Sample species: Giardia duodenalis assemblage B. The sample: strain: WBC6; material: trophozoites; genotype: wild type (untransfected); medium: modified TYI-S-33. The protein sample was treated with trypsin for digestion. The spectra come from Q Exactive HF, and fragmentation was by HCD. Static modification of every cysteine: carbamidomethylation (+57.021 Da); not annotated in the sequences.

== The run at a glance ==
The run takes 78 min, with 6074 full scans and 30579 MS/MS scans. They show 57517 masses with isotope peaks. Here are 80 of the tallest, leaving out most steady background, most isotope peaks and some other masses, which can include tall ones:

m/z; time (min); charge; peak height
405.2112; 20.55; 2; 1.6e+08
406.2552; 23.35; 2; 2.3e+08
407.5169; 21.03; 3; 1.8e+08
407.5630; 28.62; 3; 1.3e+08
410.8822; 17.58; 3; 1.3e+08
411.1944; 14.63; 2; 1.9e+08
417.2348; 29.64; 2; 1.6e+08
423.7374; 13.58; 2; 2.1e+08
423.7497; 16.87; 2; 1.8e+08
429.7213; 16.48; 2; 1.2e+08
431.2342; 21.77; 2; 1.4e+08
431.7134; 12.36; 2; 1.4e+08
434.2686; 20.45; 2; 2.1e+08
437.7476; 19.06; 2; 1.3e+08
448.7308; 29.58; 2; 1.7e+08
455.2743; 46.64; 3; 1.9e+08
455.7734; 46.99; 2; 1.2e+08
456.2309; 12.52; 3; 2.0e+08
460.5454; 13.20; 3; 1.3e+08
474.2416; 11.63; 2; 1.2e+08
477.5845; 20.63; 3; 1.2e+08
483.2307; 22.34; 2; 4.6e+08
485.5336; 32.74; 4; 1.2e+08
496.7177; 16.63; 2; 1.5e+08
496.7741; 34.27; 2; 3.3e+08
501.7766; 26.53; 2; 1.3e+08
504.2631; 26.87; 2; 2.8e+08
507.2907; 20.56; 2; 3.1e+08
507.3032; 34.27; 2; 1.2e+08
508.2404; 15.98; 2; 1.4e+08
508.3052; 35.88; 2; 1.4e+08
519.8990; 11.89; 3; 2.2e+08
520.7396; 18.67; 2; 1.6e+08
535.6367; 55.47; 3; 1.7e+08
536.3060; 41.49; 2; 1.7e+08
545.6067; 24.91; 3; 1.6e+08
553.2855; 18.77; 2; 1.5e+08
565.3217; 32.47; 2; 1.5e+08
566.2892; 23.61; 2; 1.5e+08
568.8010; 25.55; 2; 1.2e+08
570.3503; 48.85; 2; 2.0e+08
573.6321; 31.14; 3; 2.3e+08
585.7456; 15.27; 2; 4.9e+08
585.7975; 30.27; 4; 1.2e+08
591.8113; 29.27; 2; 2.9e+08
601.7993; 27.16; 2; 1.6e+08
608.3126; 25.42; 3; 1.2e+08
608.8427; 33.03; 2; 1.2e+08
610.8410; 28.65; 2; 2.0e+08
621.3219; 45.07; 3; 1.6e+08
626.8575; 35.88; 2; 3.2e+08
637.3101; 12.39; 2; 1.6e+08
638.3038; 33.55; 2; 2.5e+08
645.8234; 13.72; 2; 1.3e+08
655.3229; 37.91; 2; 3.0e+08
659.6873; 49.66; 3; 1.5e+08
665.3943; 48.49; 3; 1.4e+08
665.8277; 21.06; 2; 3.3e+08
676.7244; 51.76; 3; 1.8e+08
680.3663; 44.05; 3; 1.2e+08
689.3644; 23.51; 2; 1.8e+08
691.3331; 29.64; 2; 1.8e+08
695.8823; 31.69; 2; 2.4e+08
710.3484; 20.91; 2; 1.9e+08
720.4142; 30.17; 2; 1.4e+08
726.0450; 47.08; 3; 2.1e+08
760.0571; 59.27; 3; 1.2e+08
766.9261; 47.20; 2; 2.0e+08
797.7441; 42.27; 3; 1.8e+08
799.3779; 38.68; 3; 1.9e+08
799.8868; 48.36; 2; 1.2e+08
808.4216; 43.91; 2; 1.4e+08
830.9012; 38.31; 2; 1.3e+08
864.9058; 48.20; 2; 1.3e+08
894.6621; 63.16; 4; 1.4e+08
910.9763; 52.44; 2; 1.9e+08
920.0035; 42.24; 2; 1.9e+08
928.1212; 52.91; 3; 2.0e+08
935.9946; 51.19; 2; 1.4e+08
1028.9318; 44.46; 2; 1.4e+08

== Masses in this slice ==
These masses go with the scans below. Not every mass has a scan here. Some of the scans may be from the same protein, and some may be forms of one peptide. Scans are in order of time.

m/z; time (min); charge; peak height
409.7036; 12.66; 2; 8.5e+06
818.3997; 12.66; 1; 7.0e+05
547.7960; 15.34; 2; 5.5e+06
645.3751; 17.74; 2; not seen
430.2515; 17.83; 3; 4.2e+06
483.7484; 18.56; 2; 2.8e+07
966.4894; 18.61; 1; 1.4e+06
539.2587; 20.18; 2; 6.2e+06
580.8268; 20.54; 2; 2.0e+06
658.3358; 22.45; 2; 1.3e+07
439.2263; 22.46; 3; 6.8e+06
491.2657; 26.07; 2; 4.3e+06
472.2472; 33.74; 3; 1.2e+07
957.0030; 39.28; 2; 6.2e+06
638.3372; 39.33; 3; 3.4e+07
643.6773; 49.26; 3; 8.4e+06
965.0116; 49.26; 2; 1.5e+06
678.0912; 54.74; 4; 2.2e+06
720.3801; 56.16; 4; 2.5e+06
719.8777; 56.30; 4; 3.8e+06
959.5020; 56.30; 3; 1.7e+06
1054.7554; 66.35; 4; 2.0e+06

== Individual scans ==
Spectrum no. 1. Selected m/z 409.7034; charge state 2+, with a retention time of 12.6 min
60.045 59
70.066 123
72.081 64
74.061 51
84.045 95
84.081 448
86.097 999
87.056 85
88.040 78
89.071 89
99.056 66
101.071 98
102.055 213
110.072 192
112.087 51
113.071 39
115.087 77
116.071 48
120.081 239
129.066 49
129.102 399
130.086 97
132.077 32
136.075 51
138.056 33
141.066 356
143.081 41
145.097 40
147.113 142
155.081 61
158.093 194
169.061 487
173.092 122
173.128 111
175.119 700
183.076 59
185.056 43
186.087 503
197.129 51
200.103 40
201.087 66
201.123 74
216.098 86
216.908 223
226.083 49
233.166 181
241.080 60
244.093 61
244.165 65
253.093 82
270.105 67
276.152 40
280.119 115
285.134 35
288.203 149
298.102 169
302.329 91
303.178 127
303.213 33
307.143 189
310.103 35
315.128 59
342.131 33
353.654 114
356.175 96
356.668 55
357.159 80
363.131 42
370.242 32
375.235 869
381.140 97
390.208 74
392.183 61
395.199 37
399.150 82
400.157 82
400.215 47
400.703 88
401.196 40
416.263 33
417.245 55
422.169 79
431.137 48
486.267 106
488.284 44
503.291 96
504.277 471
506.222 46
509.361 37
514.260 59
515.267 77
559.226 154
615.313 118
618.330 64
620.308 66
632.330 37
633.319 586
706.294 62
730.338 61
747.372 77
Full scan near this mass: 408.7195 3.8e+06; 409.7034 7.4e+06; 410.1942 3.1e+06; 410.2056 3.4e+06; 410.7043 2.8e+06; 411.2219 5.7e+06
Ion assignments: 175.119 = y1, 288.203 = y2, 375.235 = y3, 504.277 = y4, 633.319 = y5, 186.087 = b2, 315.128 = b3, 486.267 = y4-18, 615.313 = y5-18, 730.338 = y6-17, 169.061 = b2-17, 298.102 = b3-17, 158.093 = a2, 400.703 = prec-18^2, 173.128 = internal SI-28, 201.123 = internal SI, 216.098 = internal NE-28, 226.083 = internal NE-18, 244.093 = internal NE, 60.045 = imm(S), 84.045 = imm(E-18), 86.097 = imm(L/I), 87.056 = imm(N), 102.055 = imm(E), 112.087 = imm(R-17)
Peptide: ANEESIR
P(correct): 99%
From: Protein 21.1 (QR46_0232, A0A132P0C5)

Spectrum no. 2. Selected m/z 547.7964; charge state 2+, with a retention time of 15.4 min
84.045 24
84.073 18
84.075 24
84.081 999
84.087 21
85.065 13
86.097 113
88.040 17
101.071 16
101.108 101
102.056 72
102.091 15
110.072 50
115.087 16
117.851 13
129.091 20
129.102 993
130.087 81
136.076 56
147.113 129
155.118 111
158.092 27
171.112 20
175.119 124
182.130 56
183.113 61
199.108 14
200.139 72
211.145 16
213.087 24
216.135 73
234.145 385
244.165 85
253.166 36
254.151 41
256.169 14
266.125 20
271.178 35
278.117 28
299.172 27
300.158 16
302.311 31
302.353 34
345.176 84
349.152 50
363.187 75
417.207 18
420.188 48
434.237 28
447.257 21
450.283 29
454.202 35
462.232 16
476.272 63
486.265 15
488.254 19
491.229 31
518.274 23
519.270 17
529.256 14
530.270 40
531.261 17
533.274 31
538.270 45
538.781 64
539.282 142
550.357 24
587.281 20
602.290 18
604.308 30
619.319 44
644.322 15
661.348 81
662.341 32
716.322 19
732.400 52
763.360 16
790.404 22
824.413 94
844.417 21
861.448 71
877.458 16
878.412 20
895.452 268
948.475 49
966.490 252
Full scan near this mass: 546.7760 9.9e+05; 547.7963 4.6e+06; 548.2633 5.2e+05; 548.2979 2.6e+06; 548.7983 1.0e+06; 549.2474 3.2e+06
Ion assignments: 147.113 = y1, 234.145 = y2, 363.187 = y3, 476.272 = y4, 661.348 = y6, 824.413 = y7, 895.452 = y8, 966.490 = y9, 200.139 = b2, 271.178 = b3, 434.237 = b4, 619.319 = b6, 732.400 = b7, 861.448 = b8, 948.475 = b9, 129.102 = y1-18, 130.087 = y1-17, 216.135 = y2-18, 345.176 = y3-18, 644.322 = y6-17, 878.412 = y8-17, 182.130 = b2-18, 183.113 = b2-17, 253.166 = b3-18, 254.151 = b3-17, 417.207 = b4-17, 530.270 = b5-18, 531.261 = b5-17, 602.290 = b6-17, 844.417 = b8-17, 101.108 = a1, 539.282 = prec-17^2, 299.172 = internal NAL, 349.152 = internal AYN, 420.188 = internal AAYN, 462.232 = internal YNAL, 84.045 = imm(E-18), 84.081 = imm(K-17), 86.097 = imm(L/I), 102.056 = imm(E), 136.076 = imm(Y)
Peptide: KAAYNALESK
P(correct): 99%
From: Protein 21.1 (QR46_0232, A0A132P0C5)

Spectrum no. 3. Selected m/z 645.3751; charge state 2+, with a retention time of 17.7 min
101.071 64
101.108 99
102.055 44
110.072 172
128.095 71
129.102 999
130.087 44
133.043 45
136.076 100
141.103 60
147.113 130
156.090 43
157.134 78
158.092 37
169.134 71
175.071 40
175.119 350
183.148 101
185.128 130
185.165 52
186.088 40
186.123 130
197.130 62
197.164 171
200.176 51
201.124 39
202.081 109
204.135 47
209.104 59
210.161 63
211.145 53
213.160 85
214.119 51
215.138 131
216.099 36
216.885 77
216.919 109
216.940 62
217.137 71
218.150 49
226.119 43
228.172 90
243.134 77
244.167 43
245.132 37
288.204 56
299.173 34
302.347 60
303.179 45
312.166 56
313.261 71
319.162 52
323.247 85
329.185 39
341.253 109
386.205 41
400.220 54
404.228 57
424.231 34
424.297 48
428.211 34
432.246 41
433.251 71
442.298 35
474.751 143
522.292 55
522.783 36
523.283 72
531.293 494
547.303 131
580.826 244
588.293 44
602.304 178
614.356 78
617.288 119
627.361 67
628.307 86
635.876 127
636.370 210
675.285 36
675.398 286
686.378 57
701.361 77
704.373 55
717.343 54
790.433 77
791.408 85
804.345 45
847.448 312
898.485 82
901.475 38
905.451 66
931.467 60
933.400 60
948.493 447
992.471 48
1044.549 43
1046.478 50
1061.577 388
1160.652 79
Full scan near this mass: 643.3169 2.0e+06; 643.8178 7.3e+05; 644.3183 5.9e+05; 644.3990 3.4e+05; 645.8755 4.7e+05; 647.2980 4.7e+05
Ion assignments: 175.119 = y1, 288.204 = y2, 547.303 = y5, 675.398 = y6, 790.433 = y7, 847.448 = y8, 424.231 = y8^2, 948.493 = y9, 474.751 = y9^2, 1061.577 = y10, 531.293 = y10^2, 1160.652 = y11, 580.826 = y11^2, 228.172 = b2, 341.253 = b3, 442.298 = b4, 614.356 = b6, 158.092 = y1-17, 931.467 = y9-17, 1044.549 = y10-17, 522.292 = y10-18^2, 522.783 = y10-17^2, 210.161 = b2-18, 211.145 = b2-17, 323.247 = b3-18, 424.297 = b4-18, 101.108 = a1, 200.176 = a2, 313.261 = a3, 635.876 = prec-18^2, 185.165 = internal VL-28, 186.123 = internal KG, 197.130 = internal LT-18, 213.160 = internal VL, 215.138 = internal LT, 217.137 = internal ML-28, 245.132 = internal ML, 523.283 = y10-17^2 isotope
Peptide: KVLTGDKGAMLR picked at isotope +1
P(correct): 99%
From: Protein 21.1 (QR46_0232, A0A132P0C5)

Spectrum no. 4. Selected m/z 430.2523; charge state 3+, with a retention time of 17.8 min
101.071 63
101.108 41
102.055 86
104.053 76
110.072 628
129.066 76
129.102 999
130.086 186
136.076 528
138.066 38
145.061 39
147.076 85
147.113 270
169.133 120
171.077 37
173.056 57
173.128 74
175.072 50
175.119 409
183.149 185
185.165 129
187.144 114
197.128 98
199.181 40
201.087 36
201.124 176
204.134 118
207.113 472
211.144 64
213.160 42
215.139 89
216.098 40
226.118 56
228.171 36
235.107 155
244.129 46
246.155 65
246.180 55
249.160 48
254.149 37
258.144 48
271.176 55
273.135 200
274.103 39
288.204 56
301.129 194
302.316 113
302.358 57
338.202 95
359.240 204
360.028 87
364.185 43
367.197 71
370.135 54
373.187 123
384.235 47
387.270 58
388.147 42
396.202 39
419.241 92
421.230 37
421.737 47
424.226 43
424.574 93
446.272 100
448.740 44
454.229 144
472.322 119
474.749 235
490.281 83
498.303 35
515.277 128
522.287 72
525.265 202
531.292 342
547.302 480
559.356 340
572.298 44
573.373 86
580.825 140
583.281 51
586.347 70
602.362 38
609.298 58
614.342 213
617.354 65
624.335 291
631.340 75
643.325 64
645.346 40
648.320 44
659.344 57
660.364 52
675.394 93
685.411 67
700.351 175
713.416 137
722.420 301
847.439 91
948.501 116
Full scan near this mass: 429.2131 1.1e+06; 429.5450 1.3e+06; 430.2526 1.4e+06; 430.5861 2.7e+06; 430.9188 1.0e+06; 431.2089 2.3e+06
Ion assignments: 175.119 = y1, 288.204 = y2, 419.241 = y3, 490.281 = y4, 547.302 = y5, 675.394 = y6, 338.202 = y6^2, 847.439 = y8, 424.226 = y8^2, 948.501 = y9, 474.749 = y9^2, 531.292 = y10^2, 580.825 = y11^2, 228.171 = b2, 271.176 = y2-17, 522.287 = y10-18^2, 211.144 = b2-17, 101.108 = a1, 424.574 = prec-17^3, 274.103 = internal TGD, 104.053 = imm(M)
Peptide: KVLTGDKGAMLR
P(correct): 99%
From: Protein 21.1 (QR46_0232, A0A132P0C5)
Probably mixed in: AYVASYGK/2 at m/z 429.72, with 147.113 = y1, 204.134 = y2, 235.107 = b2, 367.197 = y3, 454.229 = y4, 525.265 = y5, 624.335 = y6

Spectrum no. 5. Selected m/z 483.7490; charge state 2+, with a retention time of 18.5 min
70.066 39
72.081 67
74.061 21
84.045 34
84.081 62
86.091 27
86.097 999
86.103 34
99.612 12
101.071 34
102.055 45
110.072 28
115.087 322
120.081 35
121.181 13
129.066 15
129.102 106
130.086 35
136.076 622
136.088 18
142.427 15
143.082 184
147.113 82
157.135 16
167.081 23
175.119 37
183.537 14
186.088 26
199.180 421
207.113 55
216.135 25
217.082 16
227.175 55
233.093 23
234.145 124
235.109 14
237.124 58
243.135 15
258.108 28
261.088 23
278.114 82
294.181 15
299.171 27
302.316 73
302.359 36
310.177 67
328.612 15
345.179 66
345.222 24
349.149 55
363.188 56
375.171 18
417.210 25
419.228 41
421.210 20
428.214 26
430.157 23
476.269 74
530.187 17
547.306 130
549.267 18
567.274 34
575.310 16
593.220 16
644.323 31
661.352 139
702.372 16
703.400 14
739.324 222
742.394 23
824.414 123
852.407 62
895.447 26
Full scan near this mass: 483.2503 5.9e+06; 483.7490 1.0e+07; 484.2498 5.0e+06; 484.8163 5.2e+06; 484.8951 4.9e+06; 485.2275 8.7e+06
Relative to scan 2, the neutral mass is about 128.09 Da lighter. The peaks in common include scan 2's y1, y2, y3, y4, y6, y7 and y8. Moved by the same mass: scan 2's b3 to 143.082 (b2 here).
Ion assignments: 147.113 = y1, 234.145 = y2, 363.188 = y3, 476.269 = y4, 547.306 = y5, 661.352 = y6, 824.414 = y7, 895.447 = y8, 143.082 = b2, 129.102 = y1-18, 130.086 = y1-17, 216.135 = y2-18, 345.179 = y3-18, 644.323 = y6-17, 115.087 = a2, 186.088 = internal NA, 207.113 = internal AY-28, 217.082 = internal ES, 235.109 = internal AY, 243.135 = internal LE, 278.114 = internal YN, 299.171 = internal NAL, 349.149 = internal AYN, 428.214 = internal NALE, 84.045 = imm(E-18), 84.081 = imm(K-17), 86.097 = imm(L/I), 102.055 = imm(E), 136.076 = imm(Y)
Peptide: AAYNALESK
P(correct): 99%
From: Protein 21.1 (QR46_0232, A0A132P0C5)

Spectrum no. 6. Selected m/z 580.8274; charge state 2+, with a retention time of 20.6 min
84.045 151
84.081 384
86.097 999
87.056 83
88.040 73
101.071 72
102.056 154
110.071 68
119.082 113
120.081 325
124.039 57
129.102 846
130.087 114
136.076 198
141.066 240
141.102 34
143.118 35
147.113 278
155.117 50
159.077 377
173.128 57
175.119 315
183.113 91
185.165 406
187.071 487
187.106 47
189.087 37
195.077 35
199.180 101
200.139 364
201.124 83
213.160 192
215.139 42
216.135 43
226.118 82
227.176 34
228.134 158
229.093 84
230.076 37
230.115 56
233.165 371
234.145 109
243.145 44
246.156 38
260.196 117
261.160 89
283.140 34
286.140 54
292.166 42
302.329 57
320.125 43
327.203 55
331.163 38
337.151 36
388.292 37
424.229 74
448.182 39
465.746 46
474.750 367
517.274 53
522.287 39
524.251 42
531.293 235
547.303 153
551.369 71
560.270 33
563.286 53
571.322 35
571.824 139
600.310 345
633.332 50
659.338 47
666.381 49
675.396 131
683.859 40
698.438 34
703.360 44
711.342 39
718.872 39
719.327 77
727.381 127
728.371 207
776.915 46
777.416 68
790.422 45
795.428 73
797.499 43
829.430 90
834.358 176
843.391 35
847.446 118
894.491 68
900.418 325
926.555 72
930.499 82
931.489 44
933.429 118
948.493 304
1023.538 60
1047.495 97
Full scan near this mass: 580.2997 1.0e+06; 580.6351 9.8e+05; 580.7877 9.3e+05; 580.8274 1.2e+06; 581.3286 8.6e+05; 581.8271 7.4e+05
Compared with scan 4, the neutral mass is about 128.09 Da lighter. The peaks in common include scan 4's y1, y5, y6, y8, y8^2, y9, y9^2 and y10^2.
Ion assignments: 175.119 = y1, 547.303 = y5, 675.396 = y6, 790.422 = y7, 847.446 = y8, 424.229 = y8^2, 948.493 = y9, 474.750 = y9^2, 531.293 = y10^2, 213.160 = b2, 829.430 = y8-18, 465.746 = y9-18^2, 522.287 = y10-18^2, 185.165 = a2, 571.824 = prec-18^2, 84.081 = imm(K-17), 86.097 = imm(L/I), 88.040 = imm(D)
Peptide: VLTGDKGAMLR
P(correct): 99%
From: Protein 21.1 (QR46_0232, A0A132P0C5)

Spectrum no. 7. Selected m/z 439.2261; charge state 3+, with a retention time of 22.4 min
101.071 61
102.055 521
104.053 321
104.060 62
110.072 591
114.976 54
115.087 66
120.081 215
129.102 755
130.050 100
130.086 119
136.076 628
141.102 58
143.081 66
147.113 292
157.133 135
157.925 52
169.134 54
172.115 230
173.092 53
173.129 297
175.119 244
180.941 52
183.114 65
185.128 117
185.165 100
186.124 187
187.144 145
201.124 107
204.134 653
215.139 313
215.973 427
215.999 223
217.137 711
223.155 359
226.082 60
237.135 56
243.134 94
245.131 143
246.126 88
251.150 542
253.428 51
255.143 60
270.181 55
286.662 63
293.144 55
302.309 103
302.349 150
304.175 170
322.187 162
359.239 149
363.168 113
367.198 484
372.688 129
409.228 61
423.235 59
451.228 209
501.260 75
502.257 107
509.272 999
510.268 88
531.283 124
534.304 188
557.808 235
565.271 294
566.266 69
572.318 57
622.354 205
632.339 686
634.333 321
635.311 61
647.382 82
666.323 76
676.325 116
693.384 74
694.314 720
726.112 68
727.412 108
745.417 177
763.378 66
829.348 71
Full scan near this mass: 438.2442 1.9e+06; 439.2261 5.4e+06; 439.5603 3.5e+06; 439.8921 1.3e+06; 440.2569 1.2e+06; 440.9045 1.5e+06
Ion assignments: 147.113 = y1, 204.134 = y2, 367.198 = y3, 509.272 = y5, 255.143 = y5^2, 622.354 = y6, 251.150 = b2, 322.187 = b3, 451.228 = b4, 565.271 = b5, 694.314 = b6, 129.102 = y1-18, 130.086 = y1-17, 186.124 = y2-18, 304.175 = b3-18, 223.155 = a2, 423.235 = a4, 666.323 = a6, 363.168 = internal AAYG, 102.055 = imm(E), 110.072 = imm(H), 136.076 = imm(Y)
Peptide: HIAENEIAAYGK
P(correct): 99%
From: Protein 21.1 (QR46_0232, A0A132P0C5)

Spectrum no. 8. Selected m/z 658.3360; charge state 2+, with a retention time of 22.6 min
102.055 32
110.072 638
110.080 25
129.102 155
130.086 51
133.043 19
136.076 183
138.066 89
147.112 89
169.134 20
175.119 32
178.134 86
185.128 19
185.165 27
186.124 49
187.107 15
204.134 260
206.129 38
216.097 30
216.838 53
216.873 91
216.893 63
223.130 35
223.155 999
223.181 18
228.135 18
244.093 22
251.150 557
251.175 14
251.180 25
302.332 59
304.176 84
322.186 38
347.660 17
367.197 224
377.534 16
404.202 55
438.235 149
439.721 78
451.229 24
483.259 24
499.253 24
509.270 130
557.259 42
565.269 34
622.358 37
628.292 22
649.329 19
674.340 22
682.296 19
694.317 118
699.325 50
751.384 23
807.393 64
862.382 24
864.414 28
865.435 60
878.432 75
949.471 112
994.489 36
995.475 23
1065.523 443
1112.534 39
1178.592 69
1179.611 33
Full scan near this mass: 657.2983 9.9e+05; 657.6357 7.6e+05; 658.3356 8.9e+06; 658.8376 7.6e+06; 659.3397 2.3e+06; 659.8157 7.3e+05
Same neutral mass as scan 7, in a different charge state and at about the same time. The peaks in common include that scan's b4, b5, b6, y1, y2, y3, y5 and y6.
Ion assignments: 147.112 = y1, 204.134 = y2, 367.197 = y3, 438.235 = y4, 509.270 = y5, 622.358 = y6, 865.435 = y8, 994.489 = y9, 1065.523 = y10, 1178.592 = y11, 251.150 = b2, 322.186 = b3, 451.229 = b4, 565.269 = b5, 694.317 = b6, 347.660 = b6^2, 807.393 = b7, 404.202 = b7^2, 878.432 = b8, 439.721 = b8^2, 949.471 = b9, 1112.534 = b10, 129.102 = y1-18, 130.086 = y1-17, 186.124 = y2-18, 187.107 = y2-17, 304.176 = b3-18, 223.155 = a2, 649.329 = prec-18^2, 185.128 = internal IA, 216.097 = internal EN-28, 244.093 = internal EN, 102.055 = imm(E), 110.072 = imm(H), 136.076 = imm(Y)
Peptide: HIAENEIAAYGK
P(correct): 99%
From: Protein 21.1 (QR46_0232, A0A132P0C5)

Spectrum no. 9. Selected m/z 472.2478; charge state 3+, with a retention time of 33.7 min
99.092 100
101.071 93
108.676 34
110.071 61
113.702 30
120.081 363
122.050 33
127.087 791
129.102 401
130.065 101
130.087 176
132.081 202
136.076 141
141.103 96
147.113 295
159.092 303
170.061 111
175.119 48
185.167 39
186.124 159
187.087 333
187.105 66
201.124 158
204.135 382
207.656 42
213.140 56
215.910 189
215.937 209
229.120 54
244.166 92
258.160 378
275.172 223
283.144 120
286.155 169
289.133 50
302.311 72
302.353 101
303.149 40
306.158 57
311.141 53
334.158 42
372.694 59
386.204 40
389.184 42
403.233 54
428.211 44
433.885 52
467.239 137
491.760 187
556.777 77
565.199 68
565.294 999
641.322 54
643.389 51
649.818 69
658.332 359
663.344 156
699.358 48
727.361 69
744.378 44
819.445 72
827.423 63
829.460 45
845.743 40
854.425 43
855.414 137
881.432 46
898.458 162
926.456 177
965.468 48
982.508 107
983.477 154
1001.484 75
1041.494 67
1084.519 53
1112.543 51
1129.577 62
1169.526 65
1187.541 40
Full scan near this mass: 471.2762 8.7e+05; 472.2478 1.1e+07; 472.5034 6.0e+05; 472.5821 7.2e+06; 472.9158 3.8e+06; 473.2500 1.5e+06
Ion assignments: 147.113 = y1, 204.135 = y2, 275.172 = y3, 403.233 = y4, 663.344 = y6, 819.445 = y7, 982.508 = y8, 491.760 = y8^2, 1129.577 = y9, 565.294 = y9^2, 658.332 = y10^2, 286.155 = b2, 129.102 = y1-18, 130.087 = y1-17, 186.124 = y2-18, 187.105 = y2-17, 386.204 = y4-17, 1112.543 = y9-17, 556.777 = y9-17^2, 649.818 = y10-17^2, 258.160 = a2, 283.144 = internal FY-28, 306.158 = internal WF-28, 311.141 = internal FY, 334.158 = internal WF, 389.184 = internal PYQ, 467.239 = internal FYR, 101.071 = imm(Q), 120.081 = imm(F), 136.076 = imm(Y), 159.092 = imm(W)
Peptide: VWFYRPYQAGK
P(correct): 99%
From: Protein 21.1 (QR46_0232, A0A132P0C5)

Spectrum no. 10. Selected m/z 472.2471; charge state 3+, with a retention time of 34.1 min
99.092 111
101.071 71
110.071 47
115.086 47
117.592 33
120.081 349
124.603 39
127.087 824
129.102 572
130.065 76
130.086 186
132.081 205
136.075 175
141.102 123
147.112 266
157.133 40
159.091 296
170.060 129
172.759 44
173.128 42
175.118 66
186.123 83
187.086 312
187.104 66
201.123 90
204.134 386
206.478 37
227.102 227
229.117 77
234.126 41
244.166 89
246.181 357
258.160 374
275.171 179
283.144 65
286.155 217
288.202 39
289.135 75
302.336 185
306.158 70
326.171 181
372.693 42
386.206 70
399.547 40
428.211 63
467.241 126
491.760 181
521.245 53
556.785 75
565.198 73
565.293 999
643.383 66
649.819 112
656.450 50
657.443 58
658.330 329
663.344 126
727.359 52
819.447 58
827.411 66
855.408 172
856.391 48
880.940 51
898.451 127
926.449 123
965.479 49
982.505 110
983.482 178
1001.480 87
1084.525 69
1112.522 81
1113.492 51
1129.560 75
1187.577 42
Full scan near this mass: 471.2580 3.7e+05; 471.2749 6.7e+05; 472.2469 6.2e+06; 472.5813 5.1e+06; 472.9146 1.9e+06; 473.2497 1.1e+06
The same precursor as scan 9 and at about the same time. Recurring here: scan 9's y3, y6, y7, y8, y8^2, y9, y9^2 and y10^2.
Ion assignments: 147.112 = y1, 204.134 = y2, 275.171 = y3, 663.344 = y6, 819.447 = y7, 982.505 = y8, 491.760 = y8^2, 1129.560 = y9, 565.293 = y9^2, 658.330 = y10^2, 286.155 = b2, 129.102 = y1-18, 130.086 = y1-17, 186.123 = y2-18, 187.104 = y2-17, 386.206 = y4-17, 965.479 = y8-17, 556.785 = y9-17^2, 649.819 = y10-17^2, 258.160 = a2, 467.241 = internal FYR, 101.071 = imm(Q), 120.081 = imm(F), 136.075 = imm(Y), 159.091 = imm(W)
Peptide: VWFYRPYQAGK
P(correct): 99%
From: Protein 21.1 (QR46_0232, A0A132P0C5)

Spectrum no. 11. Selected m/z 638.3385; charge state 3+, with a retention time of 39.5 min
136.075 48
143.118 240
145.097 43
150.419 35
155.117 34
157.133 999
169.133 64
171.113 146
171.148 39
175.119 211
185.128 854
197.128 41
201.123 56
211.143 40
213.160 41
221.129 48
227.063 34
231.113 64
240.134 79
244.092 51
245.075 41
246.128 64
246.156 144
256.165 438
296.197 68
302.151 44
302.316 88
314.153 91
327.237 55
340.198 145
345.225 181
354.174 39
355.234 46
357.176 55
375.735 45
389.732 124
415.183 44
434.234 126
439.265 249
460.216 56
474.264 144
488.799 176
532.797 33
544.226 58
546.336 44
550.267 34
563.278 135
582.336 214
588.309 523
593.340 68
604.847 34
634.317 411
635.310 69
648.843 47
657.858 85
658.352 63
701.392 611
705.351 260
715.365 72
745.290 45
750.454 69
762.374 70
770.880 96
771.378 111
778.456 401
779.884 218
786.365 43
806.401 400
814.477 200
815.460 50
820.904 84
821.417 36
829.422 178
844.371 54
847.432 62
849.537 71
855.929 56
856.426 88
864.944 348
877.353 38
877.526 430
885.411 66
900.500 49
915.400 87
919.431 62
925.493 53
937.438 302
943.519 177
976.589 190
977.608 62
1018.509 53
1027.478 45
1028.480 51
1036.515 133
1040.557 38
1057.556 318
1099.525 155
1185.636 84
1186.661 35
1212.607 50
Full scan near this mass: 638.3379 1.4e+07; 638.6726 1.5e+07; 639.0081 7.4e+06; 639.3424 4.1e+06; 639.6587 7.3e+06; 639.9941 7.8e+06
Ion assignments: 175.119 = y1, 246.156 = y2, 345.225 = y3, 474.264 = y4, 588.309 = y5, 701.392 = y6, 814.477 = y7, 943.519 = y8, 1057.556 = y9, 657.858 = y11^2, 715.365 = y12^2, 779.884 = y13^2, 829.422 = y14^2, 864.944 = y15^2, 185.128 = b2, 256.165 = b3, 355.234 = b4, 1099.525 = b10, 550.267 = b10^2, 1212.607 = b11, 648.843 = y11-18^2, 770.880 = y13-18^2, 771.378 = y13-17^2, 820.904 = y14-17^2, 855.929 = y15-18^2, 157.133 = a2, 327.237 = a4, 143.118 = internal AV-28, 171.113 = internal AV, 244.092 = internal NE, 245.075 = internal ED, 357.176 = internal NEI, 415.183 = internal AVED, 856.426 = y15-18^2 isotope
Peptide: ALAVEDEKNEILNEVAR
P(correct): 99%
From: Protein 21.1 (QR46_0232, A0A132P0C5)

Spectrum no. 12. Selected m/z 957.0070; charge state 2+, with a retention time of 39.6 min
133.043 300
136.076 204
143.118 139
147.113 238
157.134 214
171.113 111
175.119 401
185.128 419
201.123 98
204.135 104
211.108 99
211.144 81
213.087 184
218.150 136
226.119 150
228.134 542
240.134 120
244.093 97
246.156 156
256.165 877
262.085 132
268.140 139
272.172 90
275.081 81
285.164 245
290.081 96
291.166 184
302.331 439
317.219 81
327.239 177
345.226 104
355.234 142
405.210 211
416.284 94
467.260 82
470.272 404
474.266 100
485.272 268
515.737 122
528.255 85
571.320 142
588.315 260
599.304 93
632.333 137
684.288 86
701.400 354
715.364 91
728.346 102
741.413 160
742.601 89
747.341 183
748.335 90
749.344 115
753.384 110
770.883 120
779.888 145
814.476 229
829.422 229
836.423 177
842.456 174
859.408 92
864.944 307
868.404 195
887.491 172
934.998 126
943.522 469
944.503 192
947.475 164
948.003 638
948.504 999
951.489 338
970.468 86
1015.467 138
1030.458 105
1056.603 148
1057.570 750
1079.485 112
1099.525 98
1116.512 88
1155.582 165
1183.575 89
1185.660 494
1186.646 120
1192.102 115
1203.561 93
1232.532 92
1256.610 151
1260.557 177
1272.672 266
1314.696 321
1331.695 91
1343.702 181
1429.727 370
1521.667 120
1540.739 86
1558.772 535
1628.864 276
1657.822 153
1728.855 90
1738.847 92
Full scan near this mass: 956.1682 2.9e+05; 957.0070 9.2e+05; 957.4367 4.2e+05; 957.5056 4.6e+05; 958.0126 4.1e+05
The same neutral mass as scan 11, at another charge and at about the same time. The peaks in common include that scan's y6, y7, y8, y9, y12^2, y13^2, y14^2 and y15^2.
Ion assignments: 175.119 = y1, 246.156 = y2, 345.226 = y3, 474.266 = y4, 588.315 = y5, 701.400 = y6, 814.476 = y7, 943.522 = y8, 1057.570 = y9, 1185.660 = y10, 1314.696 = y11, 1429.727 = y12, 715.364 = y12^2, 1558.772 = y13, 779.888 = y13^2, 1657.822 = y14, 829.422 = y14^2, 864.944 = y15^2, 185.128 = b2, 256.165 = b3, 355.234 = b4, 599.304 = b6, 728.346 = b7, 1099.525 = b10, 770.883 = y13-18^2, 157.134 = a2, 327.239 = a4, 948.003 = prec-18^2, 143.118 = internal AV-28, 171.113 = internal AV, 228.134 = internal LN, 244.093 = internal NE, 485.272 = internal KNEI, 948.504 = prec-18^2 isotope
Peptide: ALAVEDEKNEILNEVAR
P(correct): 99%
From: Protein 21.1 (QR46_0232, A0A132P0C5)

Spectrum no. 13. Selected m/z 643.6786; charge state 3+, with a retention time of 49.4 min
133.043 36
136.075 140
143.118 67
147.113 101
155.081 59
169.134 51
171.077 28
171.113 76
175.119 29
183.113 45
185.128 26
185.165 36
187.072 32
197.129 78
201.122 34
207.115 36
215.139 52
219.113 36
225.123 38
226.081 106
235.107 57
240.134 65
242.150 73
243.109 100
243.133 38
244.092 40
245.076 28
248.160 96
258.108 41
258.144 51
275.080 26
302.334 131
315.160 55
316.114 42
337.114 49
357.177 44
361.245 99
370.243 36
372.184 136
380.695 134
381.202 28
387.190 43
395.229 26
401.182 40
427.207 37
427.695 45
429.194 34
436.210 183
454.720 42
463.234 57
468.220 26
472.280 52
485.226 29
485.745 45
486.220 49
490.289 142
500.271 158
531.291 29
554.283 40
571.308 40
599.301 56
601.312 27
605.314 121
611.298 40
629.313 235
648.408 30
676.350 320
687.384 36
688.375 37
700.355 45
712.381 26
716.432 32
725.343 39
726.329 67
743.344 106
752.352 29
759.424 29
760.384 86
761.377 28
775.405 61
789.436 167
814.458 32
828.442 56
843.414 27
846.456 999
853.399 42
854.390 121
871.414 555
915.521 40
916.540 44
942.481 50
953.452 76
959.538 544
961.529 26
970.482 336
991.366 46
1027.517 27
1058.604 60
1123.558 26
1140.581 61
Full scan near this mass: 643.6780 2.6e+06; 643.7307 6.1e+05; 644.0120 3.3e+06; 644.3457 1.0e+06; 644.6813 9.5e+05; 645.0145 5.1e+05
Ion assignments: 147.113 = y1, 248.160 = y2, 361.245 = y3, 490.289 = y4, 605.314 = y5, 676.350 = y6, 789.436 = y7, 846.456 = y8, 959.538 = y9, 1058.604 = y10, 258.144 = b2, 387.190 = b3, 500.271 = b4, 629.313 = b5, 315.160 = b5^2, 372.184 = b6^2, 871.414 = b7, 436.210 = b7^2, 970.482 = b8, 485.745 = b8^2, 1140.581 = b10, 472.280 = y4-18, 828.442 = y8-18, 240.134 = b2-18, 611.298 = b5-18, 725.343 = b6-18, 726.329 = b6-17, 853.399 = b7-18, 854.390 = b7-17, 427.207 = b7-18^2, 427.695 = b7-17^2, 953.452 = b8-17, 1123.558 = b10-17, 843.414 = a7, 143.118 = internal IG-28, 171.113 = internal IG, 185.128 = internal LA, 187.072 = internal AD, 197.129 = internal LT-18, 215.139 = internal LT, 225.123 = internal EL-18, 226.081 = internal EN-18, 242.150 = internal GLA, 243.109 = internal NQ, 243.133 = internal EL, 244.092 = internal EN, 245.076 = internal DE, 316.114 = internal ADE, 357.177 = internal LEN, 429.194 = internal LADE, 486.220 = internal ELEN
Peptide: KEELENQVIGLADELTK
P(correct): 99%
From: Protein 21.1 (QR46_0232, A0A132P0C5)

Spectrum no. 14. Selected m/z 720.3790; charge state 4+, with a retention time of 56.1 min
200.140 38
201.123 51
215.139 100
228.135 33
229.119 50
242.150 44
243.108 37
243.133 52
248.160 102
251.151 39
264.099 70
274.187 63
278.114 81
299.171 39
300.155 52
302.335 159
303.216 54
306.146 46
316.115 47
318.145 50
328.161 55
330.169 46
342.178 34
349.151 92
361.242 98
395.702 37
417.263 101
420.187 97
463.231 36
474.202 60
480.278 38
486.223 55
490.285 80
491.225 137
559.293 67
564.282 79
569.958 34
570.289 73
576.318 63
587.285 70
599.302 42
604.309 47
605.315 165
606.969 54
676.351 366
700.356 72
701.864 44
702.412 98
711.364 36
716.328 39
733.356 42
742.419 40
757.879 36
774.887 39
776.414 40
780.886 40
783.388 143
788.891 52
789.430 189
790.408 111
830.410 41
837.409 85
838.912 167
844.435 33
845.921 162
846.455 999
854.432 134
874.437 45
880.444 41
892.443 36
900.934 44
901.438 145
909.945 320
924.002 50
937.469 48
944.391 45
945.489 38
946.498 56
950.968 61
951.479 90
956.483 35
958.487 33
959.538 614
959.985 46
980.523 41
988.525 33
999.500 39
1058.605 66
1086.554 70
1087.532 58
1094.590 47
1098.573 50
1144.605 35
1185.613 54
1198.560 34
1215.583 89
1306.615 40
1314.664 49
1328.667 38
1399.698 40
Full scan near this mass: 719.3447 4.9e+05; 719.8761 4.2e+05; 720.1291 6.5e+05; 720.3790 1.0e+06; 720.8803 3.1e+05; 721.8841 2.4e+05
Ion assignments: 248.160 = y2, 361.242 = y3, 490.285 = y4, 605.315 = y5, 676.351 = y6, 789.430 = y7, 846.455 = y8, 959.538 = y9, 480.278 = y9^2, 1058.605 = y10, 306.146 = b3, 420.187 = b4, 491.225 = b5, 604.309 = b6, 733.356 = b7, 788.891 = b14^2, 845.921 = b15^2, 564.282 = b15^3, 909.945 = b16^2, 606.969 = b16^3, 330.169 = y6-17^2, 892.443 = y16-17^2, 956.483 = y17-17^2, 474.202 = b5-17, 587.285 = b6-17, 716.328 = b7-17, 837.409 = b15-17^2, 900.934 = b16-18^2, 901.438 = b16-17^2, 950.968 = b17-17^2, 1185.613 = b22-17^2, 463.231 = a5, 576.318 = a6, 200.140 = internal QV-28, 215.139 = internal LT, 228.135 = internal QV, 242.150 = internal GLA, 243.108 = internal NQ, 243.133 = internal LE, 278.114 = internal YN, 299.171 = internal NAL, 300.155 = internal LAD, 316.115 = internal ADE, 342.178 = internal NQV, 349.151 = internal AYN, 486.223 = internal ELEN
Peptide: AAYNALESKKEELENQVIGLADELTK picked at isotope +2
P(correct): 99%
From: Protein 21.1 (QR46_0232, A0A132P0C5)

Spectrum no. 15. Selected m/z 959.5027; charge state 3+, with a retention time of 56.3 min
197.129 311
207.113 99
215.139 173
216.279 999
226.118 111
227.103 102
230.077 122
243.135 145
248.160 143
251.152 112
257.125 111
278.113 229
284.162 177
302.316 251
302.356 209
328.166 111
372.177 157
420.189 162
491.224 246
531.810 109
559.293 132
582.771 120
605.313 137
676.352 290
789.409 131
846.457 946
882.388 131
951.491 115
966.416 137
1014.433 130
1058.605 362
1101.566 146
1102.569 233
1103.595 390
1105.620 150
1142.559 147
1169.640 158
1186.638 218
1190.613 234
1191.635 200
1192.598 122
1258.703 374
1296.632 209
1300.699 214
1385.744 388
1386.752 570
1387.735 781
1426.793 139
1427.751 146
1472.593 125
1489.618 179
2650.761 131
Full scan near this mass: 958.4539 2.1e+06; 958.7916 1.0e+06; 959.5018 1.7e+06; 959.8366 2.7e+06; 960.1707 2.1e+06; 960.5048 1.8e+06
Compared with scan 13, the neutral mass is about 947.47 Da heavier. The peaks in common include scan 13's y2, y5, y6, y8 and y10.
Ion assignments: 248.160 = y2, 605.313 = y5, 676.352 = y6, 846.457 = y8, 1058.605 = y10, 1300.699 = y12, 420.189 = b4, 491.224 = b5, 1169.640 = y11-17, 372.177 = internal EEL
Peptide: AAYNALESKKEELENQVIGLADELTK
P(correct): 90%
From: Protein 21.1 (QR46_0232, A0A132P0C5)

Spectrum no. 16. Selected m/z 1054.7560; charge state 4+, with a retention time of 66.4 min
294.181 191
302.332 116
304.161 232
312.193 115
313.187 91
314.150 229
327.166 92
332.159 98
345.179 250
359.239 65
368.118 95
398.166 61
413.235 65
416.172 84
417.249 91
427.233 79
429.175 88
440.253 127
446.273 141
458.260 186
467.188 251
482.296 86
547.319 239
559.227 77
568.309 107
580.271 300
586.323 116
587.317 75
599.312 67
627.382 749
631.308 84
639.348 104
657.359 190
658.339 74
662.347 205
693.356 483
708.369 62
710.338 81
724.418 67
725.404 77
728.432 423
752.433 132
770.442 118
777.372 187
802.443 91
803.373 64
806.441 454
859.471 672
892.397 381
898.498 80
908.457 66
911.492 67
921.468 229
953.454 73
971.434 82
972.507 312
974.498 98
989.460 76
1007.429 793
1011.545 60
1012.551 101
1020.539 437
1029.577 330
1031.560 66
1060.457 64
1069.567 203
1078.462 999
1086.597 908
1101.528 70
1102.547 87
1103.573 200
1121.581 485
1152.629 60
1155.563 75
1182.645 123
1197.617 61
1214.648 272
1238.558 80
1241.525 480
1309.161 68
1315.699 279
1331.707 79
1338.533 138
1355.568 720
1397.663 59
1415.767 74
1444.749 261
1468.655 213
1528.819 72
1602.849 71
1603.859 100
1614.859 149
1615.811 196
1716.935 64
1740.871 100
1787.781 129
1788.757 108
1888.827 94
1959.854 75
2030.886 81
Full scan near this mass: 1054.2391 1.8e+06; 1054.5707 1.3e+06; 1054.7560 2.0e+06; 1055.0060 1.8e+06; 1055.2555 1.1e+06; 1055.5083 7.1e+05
Ion assignments: 359.239 = y3, 446.273 = y4, 547.319 = y5, 662.347 = y6, 777.372 = y7, 892.397 = y8, 1007.429 = y9, 1078.462 = y10, 1241.525 = y11, 1355.568 = y12, 1468.655 = y13, 1787.781 = y16, 1888.827 = y17, 1959.854 = y18, 2030.886 = y19, 345.179 = b4, 458.260 = b5, 586.323 = b6, 657.359 = b7, 770.442 = b8, 898.498 = b9, 1012.551 = b10, 1069.567 = b11, 1182.645 = b12, 1740.871 = b17, 1060.457 = y10-18, 1338.533 = y12-17, 971.434 = y18-18^2, 327.166 = b4-18, 440.253 = b5-18, 568.309 = b6-18, 639.348 = b7-18, 752.433 = b8-18, 313.187 = internal ALQ, 314.150 = internal PFS-18, 332.159 = internal PFS, 427.233 = internal ALQN, 587.317 = internal PFSIAA
Peptide: SSVALQALQNGISNLEDPFSIAATGDFINYADDDDTSIAR picked at isotope +1
P(correct): 98%
From: Protein 21.1 (QR46_0232, A0A132P0C5)

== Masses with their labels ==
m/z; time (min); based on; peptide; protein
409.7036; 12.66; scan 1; ANEESIR; Protein 21.1 (A0A132P0C5)
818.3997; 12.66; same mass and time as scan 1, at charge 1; ANEESIR; Protein 21.1 (A0A132P0C5)
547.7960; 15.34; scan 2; KAAYNALESK; Protein 21.1 (A0A132P0C5)
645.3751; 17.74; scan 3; KVLTGDKGAMLR picked at isotope +1; Protein 21.1 (A0A132P0C5)
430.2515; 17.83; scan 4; KVLTGDKGAMLR; Protein 21.1 (A0A132P0C5)
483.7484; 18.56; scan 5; AAYNALESK; Protein 21.1 (A0A132P0C5)
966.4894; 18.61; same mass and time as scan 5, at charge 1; AAYNALESK; Protein 21.1 (A0A132P0C5)
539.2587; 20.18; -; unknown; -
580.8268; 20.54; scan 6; VLTGDKGAMLR; Protein 21.1 (A0A132P0C5)
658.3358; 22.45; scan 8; HIAENEIAAYGK; Protein 21.1 (A0A132P0C5)
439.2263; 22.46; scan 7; HIAENEIAAYGK; Protein 21.1 (A0A132P0C5)
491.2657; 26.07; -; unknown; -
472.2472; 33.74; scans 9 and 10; VWFYRPYQAGK; Protein 21.1 (A0A132P0C5)
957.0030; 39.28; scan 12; ALAVEDEKNEILNEVAR; Protein 21.1 (A0A132P0C5)
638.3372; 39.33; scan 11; ALAVEDEKNEILNEVAR; Protein 21.1 (A0A132P0C5)
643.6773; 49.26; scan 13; KEELENQVIGLADELTK; Protein 21.1 (A0A132P0C5)
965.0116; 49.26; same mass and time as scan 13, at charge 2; KEELENQVIGLADELTK; Protein 21.1 (A0A132P0C5)
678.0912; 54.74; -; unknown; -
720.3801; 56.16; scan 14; AAYNALESKKEELENQVIGLADELTK picked at isotope +2; Protein 21.1 (A0A132P0C5)
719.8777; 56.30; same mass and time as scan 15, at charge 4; AAYNALESKKEELENQVIGLADELTK; Protein 21.1 (A0A132P0C5)
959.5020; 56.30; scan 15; AAYNALESKKEELENQVIGLADELTK; Protein 21.1 (A0A132P0C5)
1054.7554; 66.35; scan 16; SSVALQALQNGISNLEDPFSIAATGDFINYADDDDTSIAR picked at isotope +1; Protein 21.1 (A0A132P0C5)

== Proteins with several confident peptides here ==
- Scans 1, 2, 3, 4, 5, 6, 7, 8, 9, 10, 11, 12, 13, 14, 15 and 16: 11 peptides of Protein 21.1 (QR46_0232, A0A132P0C5). These scans cover residues 467-483, 485-582 and 652-662 of its 786 residues.